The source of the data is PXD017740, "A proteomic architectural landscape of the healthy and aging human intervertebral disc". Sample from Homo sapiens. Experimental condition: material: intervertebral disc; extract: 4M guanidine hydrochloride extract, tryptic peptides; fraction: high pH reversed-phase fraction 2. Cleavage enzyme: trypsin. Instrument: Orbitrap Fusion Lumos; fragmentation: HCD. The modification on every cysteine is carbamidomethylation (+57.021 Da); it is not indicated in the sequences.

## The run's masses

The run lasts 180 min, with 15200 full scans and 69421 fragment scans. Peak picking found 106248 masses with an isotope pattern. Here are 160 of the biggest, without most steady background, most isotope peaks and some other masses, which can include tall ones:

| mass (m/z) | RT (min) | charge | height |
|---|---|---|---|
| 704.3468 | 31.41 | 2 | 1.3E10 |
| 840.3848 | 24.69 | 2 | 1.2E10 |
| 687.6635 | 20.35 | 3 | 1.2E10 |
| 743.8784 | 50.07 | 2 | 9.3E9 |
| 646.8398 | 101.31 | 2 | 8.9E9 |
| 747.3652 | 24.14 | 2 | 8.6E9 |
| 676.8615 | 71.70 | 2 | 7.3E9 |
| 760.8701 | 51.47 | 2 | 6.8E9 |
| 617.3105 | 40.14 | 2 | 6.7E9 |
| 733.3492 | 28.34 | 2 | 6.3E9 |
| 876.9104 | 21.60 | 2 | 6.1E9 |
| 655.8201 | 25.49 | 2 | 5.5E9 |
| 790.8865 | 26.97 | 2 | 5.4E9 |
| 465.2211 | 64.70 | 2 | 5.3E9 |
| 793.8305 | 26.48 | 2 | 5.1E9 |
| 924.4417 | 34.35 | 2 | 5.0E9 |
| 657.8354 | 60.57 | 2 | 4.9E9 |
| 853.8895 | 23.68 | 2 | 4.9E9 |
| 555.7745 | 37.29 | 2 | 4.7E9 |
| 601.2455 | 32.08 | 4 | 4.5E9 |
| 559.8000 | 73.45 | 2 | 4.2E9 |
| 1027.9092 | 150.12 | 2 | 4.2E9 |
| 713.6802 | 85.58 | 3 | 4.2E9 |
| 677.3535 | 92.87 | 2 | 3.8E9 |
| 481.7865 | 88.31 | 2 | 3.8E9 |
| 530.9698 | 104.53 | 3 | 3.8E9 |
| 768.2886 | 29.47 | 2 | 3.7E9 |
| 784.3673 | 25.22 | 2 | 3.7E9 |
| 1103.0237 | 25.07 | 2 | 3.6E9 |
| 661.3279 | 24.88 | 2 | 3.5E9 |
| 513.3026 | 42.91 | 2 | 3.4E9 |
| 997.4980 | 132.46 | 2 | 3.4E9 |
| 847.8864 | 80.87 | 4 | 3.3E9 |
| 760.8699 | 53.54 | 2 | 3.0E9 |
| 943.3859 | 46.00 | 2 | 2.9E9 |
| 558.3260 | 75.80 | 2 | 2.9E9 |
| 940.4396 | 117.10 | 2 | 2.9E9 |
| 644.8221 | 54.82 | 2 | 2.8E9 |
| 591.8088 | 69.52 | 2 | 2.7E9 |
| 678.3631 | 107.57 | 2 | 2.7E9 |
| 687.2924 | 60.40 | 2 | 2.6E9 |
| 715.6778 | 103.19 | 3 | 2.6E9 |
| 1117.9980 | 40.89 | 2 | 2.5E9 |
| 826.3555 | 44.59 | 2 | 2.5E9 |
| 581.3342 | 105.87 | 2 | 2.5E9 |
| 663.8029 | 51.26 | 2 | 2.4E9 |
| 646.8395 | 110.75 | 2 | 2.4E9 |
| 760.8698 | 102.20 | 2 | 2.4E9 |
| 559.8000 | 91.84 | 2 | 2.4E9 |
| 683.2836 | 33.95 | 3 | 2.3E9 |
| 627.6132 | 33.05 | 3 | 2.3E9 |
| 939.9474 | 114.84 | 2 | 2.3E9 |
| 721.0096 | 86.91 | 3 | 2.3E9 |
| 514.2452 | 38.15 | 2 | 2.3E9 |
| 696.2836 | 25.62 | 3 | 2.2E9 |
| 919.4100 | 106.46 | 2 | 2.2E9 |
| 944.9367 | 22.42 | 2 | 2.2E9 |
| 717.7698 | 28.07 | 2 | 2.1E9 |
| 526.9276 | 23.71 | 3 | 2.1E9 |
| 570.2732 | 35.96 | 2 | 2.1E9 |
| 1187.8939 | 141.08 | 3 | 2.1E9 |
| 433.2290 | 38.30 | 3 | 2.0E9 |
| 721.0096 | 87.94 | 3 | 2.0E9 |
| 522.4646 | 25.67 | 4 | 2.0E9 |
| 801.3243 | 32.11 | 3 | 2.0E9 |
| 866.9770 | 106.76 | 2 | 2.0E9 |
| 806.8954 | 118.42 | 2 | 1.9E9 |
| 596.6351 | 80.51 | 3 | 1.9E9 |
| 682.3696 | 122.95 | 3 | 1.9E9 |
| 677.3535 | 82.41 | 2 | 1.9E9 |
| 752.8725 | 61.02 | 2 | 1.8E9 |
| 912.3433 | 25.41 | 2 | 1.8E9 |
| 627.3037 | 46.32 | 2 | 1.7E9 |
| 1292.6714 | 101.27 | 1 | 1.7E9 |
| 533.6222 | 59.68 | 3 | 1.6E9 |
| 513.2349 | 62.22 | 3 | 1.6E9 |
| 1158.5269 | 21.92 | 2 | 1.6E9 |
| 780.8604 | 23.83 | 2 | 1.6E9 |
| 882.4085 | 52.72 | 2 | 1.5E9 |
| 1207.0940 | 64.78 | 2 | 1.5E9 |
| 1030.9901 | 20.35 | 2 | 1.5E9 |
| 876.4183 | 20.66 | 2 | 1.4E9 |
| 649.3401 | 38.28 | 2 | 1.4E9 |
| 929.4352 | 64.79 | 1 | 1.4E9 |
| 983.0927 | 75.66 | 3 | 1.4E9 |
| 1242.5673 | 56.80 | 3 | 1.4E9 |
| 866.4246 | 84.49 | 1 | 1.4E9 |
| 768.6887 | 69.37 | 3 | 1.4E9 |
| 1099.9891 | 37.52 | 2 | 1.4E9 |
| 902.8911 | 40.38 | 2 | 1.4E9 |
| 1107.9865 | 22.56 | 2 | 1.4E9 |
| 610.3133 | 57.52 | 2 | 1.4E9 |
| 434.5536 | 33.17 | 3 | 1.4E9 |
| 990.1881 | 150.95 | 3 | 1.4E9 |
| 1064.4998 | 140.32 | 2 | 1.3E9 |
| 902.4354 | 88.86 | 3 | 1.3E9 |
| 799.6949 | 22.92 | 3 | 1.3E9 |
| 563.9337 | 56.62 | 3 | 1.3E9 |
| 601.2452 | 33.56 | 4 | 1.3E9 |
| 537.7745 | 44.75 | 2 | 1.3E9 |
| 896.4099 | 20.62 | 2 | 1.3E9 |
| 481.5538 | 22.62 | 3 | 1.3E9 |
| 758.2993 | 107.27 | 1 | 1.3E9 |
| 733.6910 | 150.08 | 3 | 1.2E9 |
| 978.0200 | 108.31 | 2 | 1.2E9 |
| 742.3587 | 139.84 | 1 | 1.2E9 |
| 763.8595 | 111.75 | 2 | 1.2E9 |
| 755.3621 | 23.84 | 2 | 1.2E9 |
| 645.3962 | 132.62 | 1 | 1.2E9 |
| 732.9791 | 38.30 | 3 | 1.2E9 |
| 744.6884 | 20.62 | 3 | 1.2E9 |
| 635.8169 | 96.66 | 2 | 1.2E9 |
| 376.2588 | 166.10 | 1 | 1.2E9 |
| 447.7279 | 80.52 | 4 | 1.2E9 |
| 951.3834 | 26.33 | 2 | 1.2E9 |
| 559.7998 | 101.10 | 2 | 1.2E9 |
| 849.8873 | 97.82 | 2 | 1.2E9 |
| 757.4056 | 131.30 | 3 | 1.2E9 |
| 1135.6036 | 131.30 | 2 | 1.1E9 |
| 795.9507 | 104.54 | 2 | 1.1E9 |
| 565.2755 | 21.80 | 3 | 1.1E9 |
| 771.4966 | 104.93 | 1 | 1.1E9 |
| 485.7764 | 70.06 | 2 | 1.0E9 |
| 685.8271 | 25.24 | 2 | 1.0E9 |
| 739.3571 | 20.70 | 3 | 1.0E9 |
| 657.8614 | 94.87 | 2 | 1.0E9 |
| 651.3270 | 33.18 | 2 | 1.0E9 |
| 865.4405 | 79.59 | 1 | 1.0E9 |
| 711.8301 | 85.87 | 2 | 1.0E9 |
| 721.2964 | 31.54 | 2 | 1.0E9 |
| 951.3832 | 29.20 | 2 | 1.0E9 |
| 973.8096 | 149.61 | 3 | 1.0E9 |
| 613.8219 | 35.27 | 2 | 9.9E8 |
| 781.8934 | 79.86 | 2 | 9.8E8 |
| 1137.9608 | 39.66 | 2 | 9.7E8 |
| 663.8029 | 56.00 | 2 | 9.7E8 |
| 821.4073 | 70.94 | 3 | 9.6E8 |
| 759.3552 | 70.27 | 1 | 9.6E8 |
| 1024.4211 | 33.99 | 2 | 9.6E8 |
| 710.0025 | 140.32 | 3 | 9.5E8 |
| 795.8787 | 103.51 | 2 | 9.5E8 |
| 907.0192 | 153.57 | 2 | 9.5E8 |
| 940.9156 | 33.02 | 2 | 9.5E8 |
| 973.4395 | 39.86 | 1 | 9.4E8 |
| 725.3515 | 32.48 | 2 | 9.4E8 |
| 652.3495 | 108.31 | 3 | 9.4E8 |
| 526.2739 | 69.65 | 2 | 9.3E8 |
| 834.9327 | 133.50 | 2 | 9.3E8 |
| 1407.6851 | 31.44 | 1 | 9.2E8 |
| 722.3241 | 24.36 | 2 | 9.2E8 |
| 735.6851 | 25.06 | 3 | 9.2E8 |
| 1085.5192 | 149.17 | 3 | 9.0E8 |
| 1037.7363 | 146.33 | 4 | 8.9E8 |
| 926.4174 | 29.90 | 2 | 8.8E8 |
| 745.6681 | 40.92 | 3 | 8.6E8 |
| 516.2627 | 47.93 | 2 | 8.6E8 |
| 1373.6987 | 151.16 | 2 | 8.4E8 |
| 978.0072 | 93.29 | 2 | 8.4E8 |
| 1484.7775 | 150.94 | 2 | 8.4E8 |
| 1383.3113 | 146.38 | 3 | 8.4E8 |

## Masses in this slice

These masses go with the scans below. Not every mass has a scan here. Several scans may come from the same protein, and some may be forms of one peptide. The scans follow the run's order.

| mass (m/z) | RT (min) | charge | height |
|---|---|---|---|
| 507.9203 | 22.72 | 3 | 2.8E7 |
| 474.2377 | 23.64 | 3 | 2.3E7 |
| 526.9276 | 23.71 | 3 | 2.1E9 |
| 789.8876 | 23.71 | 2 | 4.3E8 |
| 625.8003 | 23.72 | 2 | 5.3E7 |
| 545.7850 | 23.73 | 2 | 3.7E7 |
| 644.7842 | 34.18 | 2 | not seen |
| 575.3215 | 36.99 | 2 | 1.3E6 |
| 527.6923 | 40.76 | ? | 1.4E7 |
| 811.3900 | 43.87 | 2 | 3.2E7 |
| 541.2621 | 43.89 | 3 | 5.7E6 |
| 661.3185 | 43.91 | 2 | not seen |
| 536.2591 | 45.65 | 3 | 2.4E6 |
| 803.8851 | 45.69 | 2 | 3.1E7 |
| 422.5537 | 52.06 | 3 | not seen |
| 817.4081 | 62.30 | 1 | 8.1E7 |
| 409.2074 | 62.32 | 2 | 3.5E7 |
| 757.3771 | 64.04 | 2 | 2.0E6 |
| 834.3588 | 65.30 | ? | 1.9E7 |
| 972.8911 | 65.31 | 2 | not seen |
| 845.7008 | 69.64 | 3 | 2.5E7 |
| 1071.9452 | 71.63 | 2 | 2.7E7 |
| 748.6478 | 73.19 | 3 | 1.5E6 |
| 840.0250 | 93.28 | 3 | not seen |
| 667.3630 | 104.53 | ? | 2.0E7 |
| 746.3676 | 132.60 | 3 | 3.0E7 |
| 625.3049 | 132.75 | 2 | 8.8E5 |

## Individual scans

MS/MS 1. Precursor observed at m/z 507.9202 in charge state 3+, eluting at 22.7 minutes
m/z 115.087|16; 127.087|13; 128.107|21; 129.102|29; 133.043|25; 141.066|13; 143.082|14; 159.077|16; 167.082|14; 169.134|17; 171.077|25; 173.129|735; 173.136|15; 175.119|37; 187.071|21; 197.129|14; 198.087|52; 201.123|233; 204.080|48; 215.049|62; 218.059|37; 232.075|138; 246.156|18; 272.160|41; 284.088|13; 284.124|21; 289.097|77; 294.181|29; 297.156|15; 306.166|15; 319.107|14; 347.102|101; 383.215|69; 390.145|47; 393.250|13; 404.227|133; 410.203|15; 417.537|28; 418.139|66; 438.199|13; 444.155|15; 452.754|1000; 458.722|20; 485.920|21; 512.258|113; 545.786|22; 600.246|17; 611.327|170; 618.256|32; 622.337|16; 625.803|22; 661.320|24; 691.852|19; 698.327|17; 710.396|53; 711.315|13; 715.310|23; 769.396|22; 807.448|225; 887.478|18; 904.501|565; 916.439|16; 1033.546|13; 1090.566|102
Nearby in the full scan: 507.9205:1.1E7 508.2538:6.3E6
Best match: TVACGEPPVVEHAR
Conf.: secure
From: Aggrecan core protein (ACAN, P16112)
Annotation:
133.043	immonium C(cam)
159.077	internal GE-CO
169.134	internal PV-CO
173.129	a_2
175.119	y_1
187.071	internal GE
197.129	internal PV
201.123	b_2
204.080	internal AC-CO
218.059	internal CG
232.075	internal AC
246.156	y_2
272.160	b_3
284.124	internal GEP
289.097	internal ACG
294.181	internal PPV
306.166	y_5(2+)
347.102	internal CGE
383.215	y_3
393.250	internal PPVV
404.227	y_7(2+)
417.537	y_11(3+)
418.139	internal ACGE
444.155	internal CGEP
452.754	y_8(2+)
512.258	y_4
545.786	y_10(2+)
600.246	b_6-H2O
611.327	y_5
618.256	b_6
625.803	y_11(2+)
661.320	y_12(2+)
710.396	y_6
715.310	b_7
807.448	y_7
887.478	y_8-NH3
904.501	y_8
1033.546	y_9
1090.566	y_10

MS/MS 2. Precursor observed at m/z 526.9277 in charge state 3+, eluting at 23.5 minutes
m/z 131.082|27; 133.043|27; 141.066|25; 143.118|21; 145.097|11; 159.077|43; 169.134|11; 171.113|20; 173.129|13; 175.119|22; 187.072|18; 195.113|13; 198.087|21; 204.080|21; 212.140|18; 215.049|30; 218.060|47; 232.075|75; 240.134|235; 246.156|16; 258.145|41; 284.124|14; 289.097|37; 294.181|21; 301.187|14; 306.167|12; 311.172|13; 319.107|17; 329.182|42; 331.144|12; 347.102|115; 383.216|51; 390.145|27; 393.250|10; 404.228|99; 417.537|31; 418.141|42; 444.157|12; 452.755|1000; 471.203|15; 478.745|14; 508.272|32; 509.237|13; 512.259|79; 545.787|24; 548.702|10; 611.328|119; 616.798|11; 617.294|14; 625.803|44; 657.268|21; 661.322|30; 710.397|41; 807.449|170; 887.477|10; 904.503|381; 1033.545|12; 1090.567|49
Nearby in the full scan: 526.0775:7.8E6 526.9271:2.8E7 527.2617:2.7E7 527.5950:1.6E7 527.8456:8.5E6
Relative to scan 1, the neutral mass is about 57.02 Da heavier. Shared peaks include scan 1's y_7(2+), y_8, y_8(2+), y_9, y_10, y_10(2+), y_11(2+) and y_12(2+). Shifted by that mass: scan 1's b_2 to 258.145 (b_3 here), b_3 to 329.182 (b_4 here).
Best match: GTVACGEPPVVEHAR
Conf.: secure
From: Aggrecan core protein (ACAN, P16112)
Annotation:
131.082	a_2
133.043	immonium C(cam)
141.066	b_2-H2O
143.118	internal VA-CO
159.077	b_2
171.113	internal VA
175.119	y_1
187.072	internal GE
195.113	internal PP
204.080	internal AC-CO
218.060	internal CG
232.075	internal AC
240.134	b_3-H2O
246.156	y_2
258.145	b_3
284.124	internal GEP
289.097	internal ACG
294.181	internal PPV
301.187	a_4
306.167	y_5(2+)
311.172	b_4-H2O
329.182	b_4
331.144	internal VAC
347.102	internal CGE
383.216	y_3
393.250	internal PPVV
404.228	y_7(2+)
418.141	internal ACGE
444.157	internal CGEP
452.755	y_8(2+)
471.203	b_5-H2O
508.272	y_9-H2O(2+)
512.259	y_4
545.787	y_10(2+)
611.328	y_5
616.798	y_11-H2O(2+)
617.294	y_11-NH3(2+)
625.803	y_11(2+)
657.268	b_7-H2O
661.322	y_12(2+)
710.397	y_6
807.449	y_7
887.477	y_8-NH3
904.503	y_8
1033.545	y_9
1090.567	y_10

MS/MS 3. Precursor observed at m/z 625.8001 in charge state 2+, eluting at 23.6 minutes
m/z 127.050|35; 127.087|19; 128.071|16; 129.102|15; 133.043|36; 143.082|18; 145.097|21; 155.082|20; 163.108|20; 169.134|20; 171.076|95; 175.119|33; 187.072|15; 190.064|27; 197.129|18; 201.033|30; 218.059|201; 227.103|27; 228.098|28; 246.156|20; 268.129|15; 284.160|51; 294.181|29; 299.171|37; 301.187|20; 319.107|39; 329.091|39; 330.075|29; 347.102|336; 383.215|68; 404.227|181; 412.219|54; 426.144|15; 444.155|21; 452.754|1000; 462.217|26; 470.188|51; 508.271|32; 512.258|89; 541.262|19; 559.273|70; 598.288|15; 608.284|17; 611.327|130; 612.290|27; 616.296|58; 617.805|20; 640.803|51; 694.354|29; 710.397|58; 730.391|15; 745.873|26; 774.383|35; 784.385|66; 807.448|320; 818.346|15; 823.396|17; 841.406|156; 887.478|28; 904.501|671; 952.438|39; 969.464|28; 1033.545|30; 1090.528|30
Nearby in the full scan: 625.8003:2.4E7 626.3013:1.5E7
Against scan 1, the neutral mass is about 271.15 Da lighter. Shared peaks include that scan's y_4, y_5, y_6, y_7, y_7(2+), y_8, y_8(2+) and y_9. Shifted by that mass: that scan's b_6 to 347.102 (b_3 here), b_7 to 444.155 (b_4 here).
Best match: CGEPPVVEHAR
Conf.: secure
From: Aggrecan core protein (ACAN, P16112)
Annotation:
133.043	a_1
169.134	internal PV-CO
175.119	y_1
187.072	internal GE
190.064	a_2
197.129	internal PV
218.059	b_2
227.103	internal EP
246.156	y_2
294.181	internal PPV
319.107	a_3
329.091	b_3-H2O
347.102	b_3
383.215	y_3
404.227	y_7(2+)
426.144	b_4-H2O
444.155	b_4
452.754	y_8(2+)
508.271	y_9-H2O(2+)
512.258	y_4
611.327	y_5
710.397	y_6
807.448	y_7
887.478	y_8-NH3
904.501	y_8
1033.545	y_9

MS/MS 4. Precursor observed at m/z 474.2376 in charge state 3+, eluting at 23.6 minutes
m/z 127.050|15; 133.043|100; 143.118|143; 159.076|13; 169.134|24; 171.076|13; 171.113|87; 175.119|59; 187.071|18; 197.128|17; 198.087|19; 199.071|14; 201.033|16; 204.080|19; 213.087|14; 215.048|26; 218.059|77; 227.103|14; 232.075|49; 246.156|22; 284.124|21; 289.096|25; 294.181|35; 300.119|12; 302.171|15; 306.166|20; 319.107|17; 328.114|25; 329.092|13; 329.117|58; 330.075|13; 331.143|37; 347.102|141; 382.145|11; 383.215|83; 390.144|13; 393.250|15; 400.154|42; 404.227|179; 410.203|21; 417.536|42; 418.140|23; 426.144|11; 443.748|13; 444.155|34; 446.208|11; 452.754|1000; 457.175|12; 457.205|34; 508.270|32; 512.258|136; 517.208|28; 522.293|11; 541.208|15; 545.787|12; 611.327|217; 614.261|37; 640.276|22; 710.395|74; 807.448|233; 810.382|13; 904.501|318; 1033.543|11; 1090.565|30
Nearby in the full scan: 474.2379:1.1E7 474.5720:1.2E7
Against scan 1, this peptide measures about 101.05 Da lighter. Recurring here: scan 1's y_7, y_7(2+), y_8, y_8(2+), y_9, y_10, y_10(2+) and y_11(3+). Shifted by that mass: scan 1's b_3 to 171.113 (b_2 here), b_6 to 517.208 (b_5 here), b_7 to 614.261 (b_6 here).
Best match: VACGEPPVVEHAR
Conf.: secure
From: Aggrecan core protein (ACAN, P16112)
Annotation:
133.043	immonium C(cam)
143.118	a_2
159.076	internal GE-CO
169.134	internal PV-CO
171.113	b_2
175.119	y_1
187.071	internal GE
197.128	internal PV
204.080	internal AC-CO
218.059	internal CG
227.103	internal EP
232.075	internal AC
246.156	y_2
284.124	internal GEP
289.096	internal ACG
294.181	internal PPV
306.166	y_5(2+)
329.092	internal CGE-H2O
331.143	b_3
347.102	internal CGE
383.215	y_3
393.250	internal PPVV
404.227	y_7(2+)
417.536	y_11(3+)
418.140	internal ACGE
443.748	y_8-H2O(2+)
444.155	internal CGEP
452.754	y_8(2+)
508.270	y_9-H2O(2+)
512.258	y_4
517.208	b_5
522.293	internal PPVVE
545.787	y_10(2+)
611.327	y_5
614.261	b_6
710.395	y_6
807.448	y_7
810.382	b_8
904.501	y_8
1033.543	y_9
1090.565	y_10

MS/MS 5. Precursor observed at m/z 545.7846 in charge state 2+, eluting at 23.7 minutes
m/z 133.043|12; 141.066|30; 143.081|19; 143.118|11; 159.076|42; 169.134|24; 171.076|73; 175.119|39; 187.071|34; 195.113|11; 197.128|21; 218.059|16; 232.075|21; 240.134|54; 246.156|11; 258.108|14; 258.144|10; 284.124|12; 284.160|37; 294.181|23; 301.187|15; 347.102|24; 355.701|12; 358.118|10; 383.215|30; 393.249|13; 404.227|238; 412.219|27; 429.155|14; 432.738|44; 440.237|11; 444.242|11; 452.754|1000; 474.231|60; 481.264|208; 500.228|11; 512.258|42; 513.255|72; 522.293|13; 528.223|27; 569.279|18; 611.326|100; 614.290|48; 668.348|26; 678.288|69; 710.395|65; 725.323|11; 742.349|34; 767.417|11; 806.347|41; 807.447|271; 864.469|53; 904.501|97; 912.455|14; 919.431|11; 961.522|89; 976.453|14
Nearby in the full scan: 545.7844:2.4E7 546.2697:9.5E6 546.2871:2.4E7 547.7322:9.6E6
Relative to scan 3, the neutral mass is about 160.03 Da lighter. The two peak together, so the shorter may have broken off the longer in the ion source. The peaks in common include that scan's y_3, y_4, y_5, y_6, y_7, y_7(2+), y_8 and y_8(2+). Shifted by that mass: that scan's b_3 to 187.071 (b_2 here), b_4 to 284.124 (b_3 here).
Best match: GEPPVVEHAR
Conf.: secure
From: Aggrecan core protein (ACAN, P16112)
Annotation:
159.076	a_2
169.134	internal PV-CO
175.119	y_1
187.071	b_2
195.113	internal PP
197.128	internal PV
246.156	y_2
284.124	b_3
294.181	internal PPV
355.701	y_6(2+)
383.215	y_3
393.249	internal PPVV
404.227	y_7(2+)
444.242	y_8-NH3(2+)
452.754	y_8(2+)
512.258	y_4
522.293	internal PPVVE
611.326	y_5
710.395	y_6
807.447	y_7
904.501	y_8

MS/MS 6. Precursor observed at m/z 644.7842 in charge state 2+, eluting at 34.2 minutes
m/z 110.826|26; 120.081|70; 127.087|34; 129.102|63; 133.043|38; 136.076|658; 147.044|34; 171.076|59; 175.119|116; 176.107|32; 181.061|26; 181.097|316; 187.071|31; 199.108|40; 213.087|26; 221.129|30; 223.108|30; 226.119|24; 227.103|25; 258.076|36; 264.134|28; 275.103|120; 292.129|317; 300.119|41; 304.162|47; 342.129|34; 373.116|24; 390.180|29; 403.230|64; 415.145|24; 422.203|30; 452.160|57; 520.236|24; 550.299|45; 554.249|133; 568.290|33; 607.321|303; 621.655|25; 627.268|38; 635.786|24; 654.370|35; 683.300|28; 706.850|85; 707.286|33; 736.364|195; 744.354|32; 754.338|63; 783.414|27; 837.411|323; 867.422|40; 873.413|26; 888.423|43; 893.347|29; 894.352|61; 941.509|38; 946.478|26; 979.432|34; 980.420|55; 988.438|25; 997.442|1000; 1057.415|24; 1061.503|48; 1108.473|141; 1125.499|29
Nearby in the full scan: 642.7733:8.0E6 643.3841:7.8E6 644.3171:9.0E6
Best match: YQCTEGFVQ(+0.98)R
Conf.: secure
From: Aggrecan core protein (ACAN, P16112)
Annotation:
120.081	immonium F
133.043	immonium C(cam)
136.076	immonium Y
175.119	y_1
187.071	internal EG
264.134	a_2
275.103	b_2-NH3
292.129	b_2
304.162	y_2
403.230	y_3
452.160	b_3
550.299	y_4
554.249	y_9-H2O(2+)
607.321	y_5
635.786	precursor-H2O(2+)
736.364	y_6
837.411	y_7
979.432	y_8-H2O
980.420	y_8-NH3
997.442	y_8
1108.473	y_9-NH3
1125.499	y_9

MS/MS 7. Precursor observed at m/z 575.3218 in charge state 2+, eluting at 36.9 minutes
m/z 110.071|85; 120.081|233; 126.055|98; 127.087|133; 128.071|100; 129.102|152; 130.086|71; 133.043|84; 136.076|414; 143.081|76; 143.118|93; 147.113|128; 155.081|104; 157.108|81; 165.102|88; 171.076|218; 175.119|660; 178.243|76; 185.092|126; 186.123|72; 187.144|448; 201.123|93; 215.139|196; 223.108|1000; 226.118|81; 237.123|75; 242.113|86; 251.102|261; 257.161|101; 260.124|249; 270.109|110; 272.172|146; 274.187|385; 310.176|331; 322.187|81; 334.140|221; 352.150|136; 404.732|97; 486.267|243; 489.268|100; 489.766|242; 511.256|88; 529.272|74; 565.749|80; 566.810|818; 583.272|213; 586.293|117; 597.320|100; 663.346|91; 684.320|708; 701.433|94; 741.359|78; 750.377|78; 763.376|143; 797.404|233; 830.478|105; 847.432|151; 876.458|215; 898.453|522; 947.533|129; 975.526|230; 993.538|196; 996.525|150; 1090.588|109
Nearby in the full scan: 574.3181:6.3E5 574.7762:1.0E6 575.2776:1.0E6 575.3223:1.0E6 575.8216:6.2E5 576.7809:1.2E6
Best match: RYEINSLVR
Conf.: secure
From: Aggrecan core protein (ACAN, P16112)
Annotation:
136.076	immonium Y
157.108	y_1-H2O
175.119	y_1
257.161	y_2-NH3
274.187	y_2
566.810	precursor-NH3(2+)
701.433	y_6
763.376	b_6
830.478	y_7
876.458	b_7
947.533	a_8
975.526	b_8
993.538	y_8

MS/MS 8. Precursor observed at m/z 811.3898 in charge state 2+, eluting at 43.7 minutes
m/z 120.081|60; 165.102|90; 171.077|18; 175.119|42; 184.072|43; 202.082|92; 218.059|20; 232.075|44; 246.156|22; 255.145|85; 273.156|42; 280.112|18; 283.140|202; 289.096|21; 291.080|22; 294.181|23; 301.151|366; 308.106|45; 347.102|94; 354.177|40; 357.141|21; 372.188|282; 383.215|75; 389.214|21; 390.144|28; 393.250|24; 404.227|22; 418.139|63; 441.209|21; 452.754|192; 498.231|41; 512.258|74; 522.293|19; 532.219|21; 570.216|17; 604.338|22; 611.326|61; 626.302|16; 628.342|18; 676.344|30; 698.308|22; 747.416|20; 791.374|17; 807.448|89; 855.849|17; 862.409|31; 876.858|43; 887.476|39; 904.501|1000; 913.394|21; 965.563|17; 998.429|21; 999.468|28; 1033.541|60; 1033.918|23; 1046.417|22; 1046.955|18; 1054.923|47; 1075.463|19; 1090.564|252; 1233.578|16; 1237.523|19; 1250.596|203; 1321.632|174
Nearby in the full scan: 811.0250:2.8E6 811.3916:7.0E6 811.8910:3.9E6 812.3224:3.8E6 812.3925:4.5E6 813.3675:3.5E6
Relative to scan 2, this peptide measures about 43.00 Da heavier. The peaks in common include scan 2's y_4, y_5, y_7, y_7(2+), y_8, y_8(2+), y_9 and y_10. Shifted by that mass: that scan's b_2 to 202.082, b_3 to 301.151, b_4 to 372.188.
Best match: (+43.01)-GTVACGEPPVVEHAR
Conf.: probable
From: Aggrecan core protein (ACAN, P16112)
Annotation:
175.119	y_1
184.072	b_2-H2O
202.082	b_2
218.059	internal CG
232.075	internal AC
246.156	y_2
273.156	a_3
283.140	b_3-H2O
289.096	internal ACG
294.181	internal PPV
301.151	b_3
347.102	internal CGE
354.177	b_4-H2O
372.188	b_4
383.215	y_3
393.250	internal PPVV
404.227	y_7(2+)
418.139	internal ACGE
452.754	y_8(2+)
512.258	y_4
522.293	internal PPVVE
532.219	b_5
611.326	y_5
807.448	y_7
887.476	y_8-NH3
904.501	y_8
1033.541	y_9
1090.564	y_10
1233.578	y_11-NH3
1250.596	y_11
1321.632	y_12

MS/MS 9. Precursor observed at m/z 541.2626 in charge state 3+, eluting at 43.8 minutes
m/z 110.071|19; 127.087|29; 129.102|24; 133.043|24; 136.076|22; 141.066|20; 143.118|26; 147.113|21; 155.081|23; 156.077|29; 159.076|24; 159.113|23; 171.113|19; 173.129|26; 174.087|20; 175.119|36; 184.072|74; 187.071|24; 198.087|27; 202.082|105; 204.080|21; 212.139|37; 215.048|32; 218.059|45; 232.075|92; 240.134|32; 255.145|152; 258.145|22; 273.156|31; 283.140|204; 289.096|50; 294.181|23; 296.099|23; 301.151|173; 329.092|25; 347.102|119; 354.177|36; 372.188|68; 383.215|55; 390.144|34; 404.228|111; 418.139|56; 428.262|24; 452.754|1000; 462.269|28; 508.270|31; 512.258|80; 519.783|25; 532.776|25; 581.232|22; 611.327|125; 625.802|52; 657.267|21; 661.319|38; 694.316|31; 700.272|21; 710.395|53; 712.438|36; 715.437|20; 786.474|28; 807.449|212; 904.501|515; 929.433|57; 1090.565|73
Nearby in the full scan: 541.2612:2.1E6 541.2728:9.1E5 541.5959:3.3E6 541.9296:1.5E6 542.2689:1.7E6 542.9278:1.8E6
Same neutral mass as scan 8, in a different charge state and at about the same time. Recurring here: that scan's y_3, y_4, y_5, y_7, y_7(2+), y_8, y_8(2+) and y_10.
Best match: (+43.01)-GTVACGEPPVVEHAR
Conf.: probable
From: Aggrecan core protein (ACAN, P16112)
Annotation:
110.071	immonium H
133.043	immonium C(cam)
143.118	internal VA-CO
159.076	internal GE-CO
171.113	internal VA
174.087	a_2
175.119	y_1
184.072	b_2-H2O
187.071	internal GE
202.082	b_2
204.080	internal AC-CO
218.059	internal CG
232.075	internal AC
273.156	a_3
283.140	b_3-H2O
289.096	internal ACG
294.181	internal PPV
301.151	b_3
329.092	internal CGE-H2O
347.102	internal CGE
354.177	b_4-H2O
372.188	b_4
383.215	y_3
404.228	y_7(2+)
418.139	internal ACGE
452.754	y_8(2+)
508.270	y_9-H2O(2+)
512.258	y_4
611.327	y_5
625.802	y_11(2+)
661.319	y_12(2+)
700.272	b_7-H2O
710.395	y_6
807.449	y_7
904.501	y_8
1090.565	y_10

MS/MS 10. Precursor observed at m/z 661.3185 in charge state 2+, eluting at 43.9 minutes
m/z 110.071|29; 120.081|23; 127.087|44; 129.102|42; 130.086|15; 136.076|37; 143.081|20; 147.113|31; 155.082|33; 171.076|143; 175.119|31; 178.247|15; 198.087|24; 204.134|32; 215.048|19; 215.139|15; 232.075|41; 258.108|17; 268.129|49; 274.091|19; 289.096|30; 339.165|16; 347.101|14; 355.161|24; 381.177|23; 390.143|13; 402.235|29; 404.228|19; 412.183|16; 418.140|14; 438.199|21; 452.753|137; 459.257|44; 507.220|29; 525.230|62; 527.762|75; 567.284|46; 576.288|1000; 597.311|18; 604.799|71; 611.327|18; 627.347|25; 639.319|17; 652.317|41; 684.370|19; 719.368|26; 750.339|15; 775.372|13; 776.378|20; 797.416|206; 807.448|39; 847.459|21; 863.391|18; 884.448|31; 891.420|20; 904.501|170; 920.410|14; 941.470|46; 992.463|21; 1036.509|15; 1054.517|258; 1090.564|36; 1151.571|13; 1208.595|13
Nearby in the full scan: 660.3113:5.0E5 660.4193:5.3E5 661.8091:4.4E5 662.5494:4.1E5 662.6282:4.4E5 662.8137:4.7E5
Against scan 3, this peptide measures about 71.04 Da heavier. Shared peaks include that scan's y_1, y_5, y_7, y_7(2+), y_8 and y_8(2+). Shifted by that mass: scan 3's b_2 to 289.096 (b_3 here), b_3 to 418.140 (b_4 here).
Best match: ACGEPPVVEHAR
Conf.: secure
From: Aggrecan core protein (ACAN, P16112)
Annotation:
110.071	immonium H
175.119	y_1
232.075	b_2
289.096	b_3
390.143	a_4
404.228	y_7(2+)
418.140	b_4
452.753	y_8(2+)
611.327	y_5
652.317	precursor-H2O(2+)
807.448	y_7
904.501	y_8
1090.564	y_10

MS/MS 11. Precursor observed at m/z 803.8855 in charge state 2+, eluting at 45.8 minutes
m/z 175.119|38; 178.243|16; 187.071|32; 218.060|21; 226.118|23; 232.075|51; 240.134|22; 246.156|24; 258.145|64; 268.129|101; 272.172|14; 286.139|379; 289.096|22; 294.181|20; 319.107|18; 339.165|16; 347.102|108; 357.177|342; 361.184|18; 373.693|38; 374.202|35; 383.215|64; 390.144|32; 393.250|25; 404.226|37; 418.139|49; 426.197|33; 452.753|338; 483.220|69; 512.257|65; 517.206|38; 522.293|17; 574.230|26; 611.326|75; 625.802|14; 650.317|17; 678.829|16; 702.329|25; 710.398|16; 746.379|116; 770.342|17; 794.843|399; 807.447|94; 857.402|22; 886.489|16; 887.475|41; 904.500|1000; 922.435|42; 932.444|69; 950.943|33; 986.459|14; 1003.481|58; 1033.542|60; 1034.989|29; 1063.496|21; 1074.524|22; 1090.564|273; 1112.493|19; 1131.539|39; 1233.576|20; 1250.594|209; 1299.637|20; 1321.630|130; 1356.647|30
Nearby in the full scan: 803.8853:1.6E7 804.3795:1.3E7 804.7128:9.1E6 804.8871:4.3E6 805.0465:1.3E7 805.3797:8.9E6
Compared with scan 2, this peptide measures about 28.00 Da heavier. Shared peaks include that scan's y_6, y_7, y_7(2+), y_8, y_8(2+), y_9, y_10 and y_11(2+). Moved by the same mass: that scan's b_2 to 187.071, b_3 to 286.139, b_4 to 357.177.
Best match: (+27.99)-GTVACGEPPVVEHAR
Conf.: probable
From: Aggrecan core protein (ACAN, P16112)
Annotation:
175.119	y_1
187.071	b_2
218.060	internal CG
232.075	internal AC
246.156	y_2
258.145	a_3
268.129	b_3-H2O
286.139	b_3
289.096	internal ACG
294.181	internal PPV
339.165	b_4-H2O
347.102	internal CGE
357.177	b_4
383.215	y_3
393.250	internal PPVV
404.226	y_7(2+)
418.139	internal ACGE
452.753	y_8(2+)
512.257	y_4
517.206	b_5
522.293	internal PPVVE
574.230	b_6
611.326	y_5
625.802	y_11(2+)
710.398	y_6
807.447	y_7
886.489	y_8-H2O
887.475	y_8-NH3
904.500	y_8
1033.542	y_9
1090.564	y_10
1233.576	y_11-NH3
1250.594	y_11
1321.630	y_12

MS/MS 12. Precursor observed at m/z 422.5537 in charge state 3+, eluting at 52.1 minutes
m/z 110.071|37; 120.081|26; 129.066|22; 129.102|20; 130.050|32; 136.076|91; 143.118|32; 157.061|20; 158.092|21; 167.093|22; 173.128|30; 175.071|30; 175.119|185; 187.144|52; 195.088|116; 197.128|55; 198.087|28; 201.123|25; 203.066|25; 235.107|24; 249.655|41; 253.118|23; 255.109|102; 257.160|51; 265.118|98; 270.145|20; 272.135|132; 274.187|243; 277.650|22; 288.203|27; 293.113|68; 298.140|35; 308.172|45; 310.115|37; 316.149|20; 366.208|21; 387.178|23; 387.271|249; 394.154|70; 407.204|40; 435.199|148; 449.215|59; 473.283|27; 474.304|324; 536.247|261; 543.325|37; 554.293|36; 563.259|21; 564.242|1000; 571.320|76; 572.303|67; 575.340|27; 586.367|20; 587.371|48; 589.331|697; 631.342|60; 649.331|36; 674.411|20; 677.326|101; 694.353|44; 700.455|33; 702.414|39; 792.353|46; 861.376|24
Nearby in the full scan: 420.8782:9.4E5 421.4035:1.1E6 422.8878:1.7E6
Best match: DRYEIN(+0.98)SLVR
Conf.: secure
From: Aggrecan core protein (ACAN, P16112)
Annotation:
136.076	immonium Y
158.092	y_1-NH3
173.128	internal SL-CO
175.071	internal N(+0.98)S-CO
175.119	y_1
201.123	internal SL
203.066	internal N(+0.98)S
255.109	b_2-NH3
257.160	y_2-NH3
265.118	internal YE-CO
272.135	b_2
274.187	y_2
293.113	internal YE
298.140	internal IN(+0.98)S-H2O
316.149	internal IN(+0.98)S
387.271	y_3
407.204	a_3
435.199	b_3
449.215	internal RYE
474.304	y_4
536.247	a_4
564.242	b_4
571.320	y_5-H2O
572.303	y_5-NH3
589.331	y_5
649.331	a_5
677.326	b_5
702.414	y_6
792.353	b_6
861.376	b_7-H2O

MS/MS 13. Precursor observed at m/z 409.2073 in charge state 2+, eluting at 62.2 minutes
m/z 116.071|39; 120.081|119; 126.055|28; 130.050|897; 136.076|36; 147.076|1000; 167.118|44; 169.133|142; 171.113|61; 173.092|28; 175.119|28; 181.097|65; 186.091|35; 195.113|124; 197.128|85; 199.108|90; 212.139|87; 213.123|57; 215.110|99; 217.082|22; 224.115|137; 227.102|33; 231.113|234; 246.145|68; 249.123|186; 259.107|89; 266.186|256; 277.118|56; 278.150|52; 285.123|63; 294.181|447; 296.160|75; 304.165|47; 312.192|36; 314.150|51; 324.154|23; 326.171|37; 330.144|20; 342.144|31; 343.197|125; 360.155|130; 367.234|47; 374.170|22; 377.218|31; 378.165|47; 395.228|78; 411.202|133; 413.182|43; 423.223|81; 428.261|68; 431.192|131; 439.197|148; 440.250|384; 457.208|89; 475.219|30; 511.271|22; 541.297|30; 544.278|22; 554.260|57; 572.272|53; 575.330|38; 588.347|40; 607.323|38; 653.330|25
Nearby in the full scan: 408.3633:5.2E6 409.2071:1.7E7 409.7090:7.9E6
Best match: EFTPPVQ
Conf.: secure
From: Hemoglobin subunit beta (HBB, P68871) (or a close relative)
Annotation:
120.081	immonium F
130.050	y_1-NH3
147.076	y_1
167.118	internal PP-CO
169.133	internal PV-CO
171.113	internal TP-CO
181.097	internal TP-H2O
195.113	internal PP
197.128	internal PV
199.108	internal TP
246.145	y_2
249.123	a_2
259.107	b_2-H2O
277.118	b_2
278.150	internal TPP-H2O
294.181	internal PPV
296.160	internal TPP
326.171	y_3-NH3
343.197	y_3
360.155	b_3-H2O
378.165	b_3
395.228	internal TPPV
423.223	y_4-NH3
440.250	y_4
457.208	b_4-H2O
475.219	b_4
541.297	y_5
544.278	a_5
554.260	b_5-H2O
572.272	b_5
653.330	b_6-H2O

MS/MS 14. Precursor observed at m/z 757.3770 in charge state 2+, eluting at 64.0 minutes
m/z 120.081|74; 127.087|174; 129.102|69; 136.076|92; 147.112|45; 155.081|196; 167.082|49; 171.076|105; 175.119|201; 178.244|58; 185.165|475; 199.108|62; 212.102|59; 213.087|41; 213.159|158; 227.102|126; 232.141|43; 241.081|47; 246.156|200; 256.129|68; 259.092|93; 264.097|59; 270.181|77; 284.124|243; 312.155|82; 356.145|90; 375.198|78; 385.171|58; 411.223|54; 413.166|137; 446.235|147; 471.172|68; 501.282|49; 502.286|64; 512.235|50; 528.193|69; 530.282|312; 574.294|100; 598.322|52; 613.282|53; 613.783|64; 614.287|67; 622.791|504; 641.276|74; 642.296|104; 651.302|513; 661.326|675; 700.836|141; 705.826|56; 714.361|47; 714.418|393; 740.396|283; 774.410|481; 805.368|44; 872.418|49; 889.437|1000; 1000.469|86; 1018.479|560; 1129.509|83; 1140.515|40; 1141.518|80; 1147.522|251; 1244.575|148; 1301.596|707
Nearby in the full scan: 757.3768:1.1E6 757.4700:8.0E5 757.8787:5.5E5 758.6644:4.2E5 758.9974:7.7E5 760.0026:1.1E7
Best match: IVGPEEN(+0.98)LSQAEAR
Conf.: secure
From: Procollagen-lysine,2-oxoglutarate 5-dioxygenase 2 (PLOD2, O00469)
Annotation:
127.087	internal GP-CO
155.081	internal GP
175.119	y_1
185.165	a_2
199.108	internal PE-CO
213.159	b_2
227.102	internal PE
241.081	internal EE-H2O
246.156	y_2
259.092	internal EE
270.181	b_3
284.124	internal GPE
356.145	internal PEE
375.198	y_3
413.166	internal GPEE
446.235	y_4
471.172	internal PEEN(+0.98)
574.294	y_5
613.783	y_11-H2O(2+)
614.287	y_11-H2O(2+) M+1
622.791	y_11(2+)
642.296	y_12-H2O(2+)
651.302	y_12(2+)
661.326	y_6
700.836	y_13(2+)
774.410	y_7
872.418	y_8-NH3
889.437	y_8
1000.469	y_9-H2O
1018.479	y_9
1129.509	y_10-H2O
1147.522	y_10
1244.575	y_11
1301.596	y_12

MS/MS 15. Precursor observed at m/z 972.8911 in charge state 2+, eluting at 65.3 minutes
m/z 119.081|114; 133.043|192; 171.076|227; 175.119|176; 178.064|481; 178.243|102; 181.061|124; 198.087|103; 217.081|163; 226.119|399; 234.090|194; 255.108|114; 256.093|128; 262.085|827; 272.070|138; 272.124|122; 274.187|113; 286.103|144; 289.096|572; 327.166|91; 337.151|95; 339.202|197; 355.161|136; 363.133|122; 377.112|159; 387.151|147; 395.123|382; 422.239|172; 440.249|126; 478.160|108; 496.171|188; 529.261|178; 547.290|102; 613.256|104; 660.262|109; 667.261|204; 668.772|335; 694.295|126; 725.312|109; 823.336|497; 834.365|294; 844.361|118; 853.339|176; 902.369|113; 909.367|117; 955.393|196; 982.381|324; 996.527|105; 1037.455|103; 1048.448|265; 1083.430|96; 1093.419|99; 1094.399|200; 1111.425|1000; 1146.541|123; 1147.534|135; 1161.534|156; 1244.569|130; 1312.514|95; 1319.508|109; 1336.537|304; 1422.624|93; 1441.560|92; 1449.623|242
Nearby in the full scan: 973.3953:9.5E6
Best match: CQPSGHWEEPQITCTD
Conf.: secure
From: Aggrecan core protein (ACAN, P16112)
Annotation:
133.043	a_1
217.081	y_2-H2O
226.119	internal QP
234.090	internal TC-CO
262.085	internal TC
272.070	b_2-NH3
289.096	b_2
337.151	internal EPQ-H2O
339.202	internal PQI
355.161	internal EPQ
363.133	internal TCT
377.112	y_3-H2O
395.123	y_3
440.249	internal PQIT
478.160	y_4-H2O
496.171	y_4
660.262	b_11-NH3(2+)
667.261	b_6
668.772	b_11(2+)
694.295	internal PSGHWE
725.312	b_12(2+)
834.365	y_7
853.339	b_7
982.381	b_8
1083.430	a_9
1093.419	b_9-H2O
1094.399	b_9-NH3
1111.425	b_9
1319.508	b_11-NH3
1336.537	b_11
1449.623	b_12

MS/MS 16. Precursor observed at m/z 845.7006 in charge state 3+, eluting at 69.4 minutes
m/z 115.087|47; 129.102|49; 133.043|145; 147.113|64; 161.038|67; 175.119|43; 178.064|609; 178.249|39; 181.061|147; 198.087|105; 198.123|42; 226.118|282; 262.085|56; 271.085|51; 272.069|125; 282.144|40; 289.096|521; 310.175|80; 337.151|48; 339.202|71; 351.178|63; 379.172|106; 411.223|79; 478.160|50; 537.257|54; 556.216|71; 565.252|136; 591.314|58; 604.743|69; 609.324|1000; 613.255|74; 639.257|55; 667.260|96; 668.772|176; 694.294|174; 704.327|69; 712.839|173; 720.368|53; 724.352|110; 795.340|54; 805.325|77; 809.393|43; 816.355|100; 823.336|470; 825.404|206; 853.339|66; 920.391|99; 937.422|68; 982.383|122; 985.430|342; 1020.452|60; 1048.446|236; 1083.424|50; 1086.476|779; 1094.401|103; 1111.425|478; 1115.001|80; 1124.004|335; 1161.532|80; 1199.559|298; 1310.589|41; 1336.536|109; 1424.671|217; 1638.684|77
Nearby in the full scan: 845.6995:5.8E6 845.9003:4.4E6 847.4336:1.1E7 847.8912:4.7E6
Relative to scan 15, this peptide measures about 590.31 Da heavier. The peaks in common include scan 15's b_2, b_6, b_7, b_8, b_9, b_11 and b_11(2+). Moved by the same mass: that scan's y_3 to 985.430 (y_8 here), y_4 to 1086.476 (y_9 here), y_7 to 1424.671 (y_12 here).
Best match: CQPSGHWEEPQITCTDPTTYK
Conf.: secure
From: Aggrecan core protein (ACAN, P16112)
Annotation:
129.102	y_1-H2O
133.043	a_1
147.113	y_1
198.123	internal QP-CO
226.118	internal QP
262.085	internal TC
271.085	b_2-H2O
272.069	b_2-NH3
289.096	b_2
310.175	y_2
339.202	internal PQI
379.172	internal PSGH
411.223	y_3
478.160	internal TCTD
556.216	b_9(2+)
565.252	internal PSGHW
591.314	y_5-H2O
604.743	b_10(2+)
609.324	y_5
667.260	b_6
668.772	b_11(2+)
694.294	internal PSGHWE
704.327	y_12-NH3(2+)
712.839	y_12(2+)
724.352	y_6
825.404	y_7
853.339	b_7
982.383	b_8
985.430	y_8
1083.424	a_9
1086.476	y_9
1094.401	b_9-NH3
1111.425	b_9
1115.001	y_19-H2O(2+)
1124.004	y_19(2+)
1199.559	y_10
1310.589	y_11-NH3
1336.536	b_11
1424.671	y_12

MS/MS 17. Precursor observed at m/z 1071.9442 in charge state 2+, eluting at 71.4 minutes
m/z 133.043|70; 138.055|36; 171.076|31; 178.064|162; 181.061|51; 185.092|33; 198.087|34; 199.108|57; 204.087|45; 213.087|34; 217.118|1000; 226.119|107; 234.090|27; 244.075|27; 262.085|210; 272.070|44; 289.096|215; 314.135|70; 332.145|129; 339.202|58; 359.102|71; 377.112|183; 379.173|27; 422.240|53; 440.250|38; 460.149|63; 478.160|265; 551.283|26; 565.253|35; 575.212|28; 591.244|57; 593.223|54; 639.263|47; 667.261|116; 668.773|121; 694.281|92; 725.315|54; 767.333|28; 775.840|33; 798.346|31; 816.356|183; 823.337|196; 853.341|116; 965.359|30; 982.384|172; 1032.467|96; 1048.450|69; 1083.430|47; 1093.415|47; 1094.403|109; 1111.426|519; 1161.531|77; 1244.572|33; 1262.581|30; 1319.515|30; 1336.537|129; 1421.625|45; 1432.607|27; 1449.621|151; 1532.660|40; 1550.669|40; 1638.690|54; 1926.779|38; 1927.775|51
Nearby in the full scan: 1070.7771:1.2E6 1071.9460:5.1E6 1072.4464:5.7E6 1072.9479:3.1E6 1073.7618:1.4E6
Relative to scan 15, this peptide measures about 198.11 Da heavier. The peaks in common include scan 15's b_6, b_7, b_8, b_9, b_11, b_11(2+), b_12 and b_12(2+). Shifted by that mass: scan 15's y_3 to 593.223 (y_5 here), y_7 to 1032.467 (y_9 here).
Best match: CQPSGHWEEPQITCTDPT
Conf.: secure
From: Aggrecan core protein (ACAN, P16112)
Annotation:
133.043	a_1
185.092	internal PS
199.108	y_2-H2O
213.087	internal DP
217.118	y_2
226.119	internal QP
234.090	internal TC-CO
244.075	internal TC-H2O
262.085	internal TC
272.070	b_2-NH3
289.096	b_2
314.135	y_3-H2O
332.145	y_3
339.202	internal PQI
359.102	internal CTD-H2O
377.112	internal CTD
379.173	internal PSGH
440.250	internal PQIT
478.160	internal TCTD
565.253	internal PSGHW
575.212	y_5-H2O
593.223	y_5
639.263	a_6
667.261	b_6
668.773	b_11(2+)
725.315	b_12(2+)
775.840	b_13(2+)
798.346	y_13-H2O(2+)
853.341	b_7
965.359	b_8-NH3
982.384	b_8
1032.467	y_9
1083.430	a_9
1093.415	b_9-H2O
1094.403	b_9-NH3
1111.426	b_9
1319.515	b_11-NH3
1336.537	b_11
1421.625	a_12
1432.607	b_12-NH3
1449.621	b_12
1532.660	b_13-H2O
1550.669	b_13
1926.779	b_16
1927.775	b_16 M+1

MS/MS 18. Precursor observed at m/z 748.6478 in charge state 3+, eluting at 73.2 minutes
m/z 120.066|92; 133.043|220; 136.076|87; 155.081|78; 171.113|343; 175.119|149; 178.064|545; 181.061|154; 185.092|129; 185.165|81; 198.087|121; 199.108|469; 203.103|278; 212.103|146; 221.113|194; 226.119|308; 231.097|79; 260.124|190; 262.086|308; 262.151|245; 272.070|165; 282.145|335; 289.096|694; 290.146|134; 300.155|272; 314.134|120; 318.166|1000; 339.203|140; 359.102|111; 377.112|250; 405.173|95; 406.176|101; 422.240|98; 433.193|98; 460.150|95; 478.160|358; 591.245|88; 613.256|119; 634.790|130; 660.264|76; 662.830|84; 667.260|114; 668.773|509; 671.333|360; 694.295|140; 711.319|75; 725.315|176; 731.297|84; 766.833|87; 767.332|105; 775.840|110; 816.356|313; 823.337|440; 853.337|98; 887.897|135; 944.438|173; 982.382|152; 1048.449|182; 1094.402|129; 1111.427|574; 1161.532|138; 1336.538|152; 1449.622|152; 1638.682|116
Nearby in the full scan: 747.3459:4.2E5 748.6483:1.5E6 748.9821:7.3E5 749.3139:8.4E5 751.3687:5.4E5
Relative to scan 17, this peptide measures about 101.05 Da heavier. The peaks in common include that scan's b_7, b_8, b_9, b_11, b_11(2+), b_12, b_12(2+) and b_13(2+). Moved by the same mass: that scan's y_2 to 318.166 (y_3 here), y_3 to 433.193 (y_4 here).
Best match: CQPSGHWEEPQITCTDPTT
Conf.: secure
From: Aggrecan core protein (ACAN, P16112)
Annotation:
120.066	y_1
133.043	a_1
171.113	internal PT-CO
185.092	internal PS
199.108	internal PT
203.103	y_2-H2O
221.113	y_2
226.119	internal QP
262.086	internal TC
272.070	b_2-NH3
289.096	b_2
300.155	y_3-H2O
314.134	internal TDP
318.166	y_3
339.203	internal PQI
359.102	internal CTD-H2O
377.112	internal CTD
433.193	y_4
478.160	internal TCTD
660.264	b_11-NH3(2+)
667.260	b_6
668.773	b_11(2+)
694.295	internal PSGHWE
725.315	b_12(2+)
766.833	b_13-H2O(2+)
767.332	b_13-NH3(2+)
775.840	b_13(2+)
853.337	b_7
982.382	b_8
1094.402	b_9-NH3
1111.427	b_9
1336.538	b_11
1449.622	b_12

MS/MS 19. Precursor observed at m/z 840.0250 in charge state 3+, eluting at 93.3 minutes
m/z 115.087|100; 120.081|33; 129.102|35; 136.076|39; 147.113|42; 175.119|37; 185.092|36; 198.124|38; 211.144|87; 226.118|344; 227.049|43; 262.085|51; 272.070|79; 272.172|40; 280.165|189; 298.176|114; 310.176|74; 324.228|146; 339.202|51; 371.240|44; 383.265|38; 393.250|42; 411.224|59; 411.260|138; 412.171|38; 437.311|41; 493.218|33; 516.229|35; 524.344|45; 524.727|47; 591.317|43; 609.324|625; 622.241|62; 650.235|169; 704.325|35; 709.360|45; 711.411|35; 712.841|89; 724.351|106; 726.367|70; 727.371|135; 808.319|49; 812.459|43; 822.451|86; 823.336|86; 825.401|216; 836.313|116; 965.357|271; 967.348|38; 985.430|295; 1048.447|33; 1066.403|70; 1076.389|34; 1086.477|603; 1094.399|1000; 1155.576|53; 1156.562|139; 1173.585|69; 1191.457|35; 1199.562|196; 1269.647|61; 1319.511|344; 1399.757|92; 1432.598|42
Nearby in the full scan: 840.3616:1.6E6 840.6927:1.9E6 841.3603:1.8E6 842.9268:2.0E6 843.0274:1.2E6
Relative to scan 16, the neutral mass is about 17.03 Da lighter. Recurring here: scan 16's y_3, y_5, y_6, y_7, y_8, y_9, y_10 and y_12(2+). Moved by the same mass: scan 16's b_2 to 272.070, b_6 to 650.235, b_7 to 836.313, b_8 to 965.357, b_9 to 1094.399.
Best match: CQ(-17.03)PSGHWEEPQITCTDPTTYK
Conf.: favoured
From: Aggrecan core protein (ACAN, P16112), if the peptide is right
Annotation:
129.102	y_1-H2O
136.076	immonium Y
147.113	y_1
185.092	internal PS
198.124	internal PQ-CO
226.118	internal PQ
262.085	internal TC
272.070	b_2
310.176	y_2
339.202	internal PQI
411.224	y_3
493.218	y_8(2+)
591.317	y_5-H2O
609.324	y_5
622.241	a_6
650.235	b_6
704.325	y_12-NH3(2+)
712.841	y_12(2+)
724.351	y_6
808.319	a_7
825.401	y_7
836.313	b_7
965.357	b_8
985.430	y_8
1066.403	a_9
1076.389	b_9-H2O
1086.477	y_9
1094.399	b_9
1191.457	b_10
1199.562	y_10
1319.511	b_11
1432.598	b_12

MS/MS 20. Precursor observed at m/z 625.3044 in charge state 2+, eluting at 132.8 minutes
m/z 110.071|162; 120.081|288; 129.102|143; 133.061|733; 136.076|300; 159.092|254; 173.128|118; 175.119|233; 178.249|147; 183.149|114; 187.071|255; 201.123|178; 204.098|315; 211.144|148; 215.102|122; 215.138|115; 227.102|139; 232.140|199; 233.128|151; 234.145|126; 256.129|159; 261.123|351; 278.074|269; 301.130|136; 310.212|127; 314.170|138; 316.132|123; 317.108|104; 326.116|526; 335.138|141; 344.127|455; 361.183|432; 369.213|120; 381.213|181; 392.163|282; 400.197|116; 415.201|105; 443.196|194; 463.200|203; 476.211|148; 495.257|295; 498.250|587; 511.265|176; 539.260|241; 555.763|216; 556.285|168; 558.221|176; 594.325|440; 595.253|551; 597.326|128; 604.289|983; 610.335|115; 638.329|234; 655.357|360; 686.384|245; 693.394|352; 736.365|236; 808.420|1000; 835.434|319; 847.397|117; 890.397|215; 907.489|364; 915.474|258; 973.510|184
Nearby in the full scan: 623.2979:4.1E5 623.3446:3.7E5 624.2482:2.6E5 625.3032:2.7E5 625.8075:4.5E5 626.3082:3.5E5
Best match: VGVWNVPYMAN
Conf.: secure
From: Procollagen-lysine,2-oxoglutarate 5-dioxygenase 2 (PLOD2, O00469)
Annotation:
129.102	a_2
133.061	y_1
136.076	immonium Y
159.092	immonium W
187.071	y_2-NH3
204.098	y_2
335.138	y_3
392.163	internal PYM
400.197	internal VWN
463.200	internal PYMA
539.260	b_5-NH3
556.285	b_5
595.253	y_5
638.329	b_6-NH3
655.357	b_6
915.474	b_8

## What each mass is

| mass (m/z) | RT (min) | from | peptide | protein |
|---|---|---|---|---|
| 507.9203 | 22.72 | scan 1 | TVACGEPPVVEHAR | ACAN |
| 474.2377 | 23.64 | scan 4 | VACGEPPVVEHAR | ACAN |
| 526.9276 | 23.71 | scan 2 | GTVACGEPPVVEHAR | ACAN |
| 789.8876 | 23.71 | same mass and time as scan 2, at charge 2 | GTVACGEPPVVEHAR | ACAN |
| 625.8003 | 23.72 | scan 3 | CGEPPVVEHAR | ACAN |
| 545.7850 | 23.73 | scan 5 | GEPPVVEHAR | ACAN |
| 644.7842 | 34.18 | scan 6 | YQCTEGFVQ(+0.98)R | ACAN |
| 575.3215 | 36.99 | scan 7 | RYEINSLVR | ACAN |
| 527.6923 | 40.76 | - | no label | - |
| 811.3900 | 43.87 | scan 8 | (+43.01)-GTVACGEPPVVEHAR | ACAN |
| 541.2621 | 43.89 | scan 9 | (+43.01)-GTVACGEPPVVEHAR | ACAN |
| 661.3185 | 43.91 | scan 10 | ACGEPPVVEHAR | ACAN |
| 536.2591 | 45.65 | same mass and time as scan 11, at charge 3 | (+27.99)-GTVACGEPPVVEHAR | ACAN |
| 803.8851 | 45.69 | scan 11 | (+27.99)-GTVACGEPPVVEHAR | ACAN |
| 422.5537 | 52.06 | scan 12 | DRYEIN(+0.98)SLVR | ACAN |
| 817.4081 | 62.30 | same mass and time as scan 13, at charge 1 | EFTPPVQ | HBB (or a close relative) |
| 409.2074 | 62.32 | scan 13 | EFTPPVQ | HBB (or a close relative) |
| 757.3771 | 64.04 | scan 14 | IVGPEEN(+0.98)LSQAEAR | PLOD2 |
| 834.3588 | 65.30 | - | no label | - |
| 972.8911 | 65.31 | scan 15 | CQPSGHWEEPQITCTD | ACAN |
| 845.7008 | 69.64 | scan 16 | CQPSGHWEEPQITCTDPTTYK | ACAN |
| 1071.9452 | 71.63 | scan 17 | CQPSGHWEEPQITCTDPT | ACAN |
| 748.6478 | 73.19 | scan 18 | CQPSGHWEEPQITCTDPTT | ACAN |
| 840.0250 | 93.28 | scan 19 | CQ(-17.03)PSGHWEEPQITCTDPTTYK (uncertain) | ACAN, if the peptide is right |
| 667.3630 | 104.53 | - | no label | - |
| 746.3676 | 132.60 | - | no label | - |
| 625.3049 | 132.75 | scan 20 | VGVWNVPYMAN | PLOD2 |

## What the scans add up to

- Scans 1, 2, 3, 4, 5, 6, 7, 8, 9, 10, 11, 12, 15, 16, 17 and 18: 13 peptides of Aggrecan core protein (ACAN, P16112). These scans cover residues 2443-2457, 2464-2483 and 2490-2510 of its 2530 residues. Scan 19 may belong here too.
- Scans 14 and 20: 2 peptides of Procollagen-lysine,2-oxoglutarate 5-dioxygenase 2 (PLOD2, O00469). These scans cover residues 359-372 and 453-463 of its 737 residues.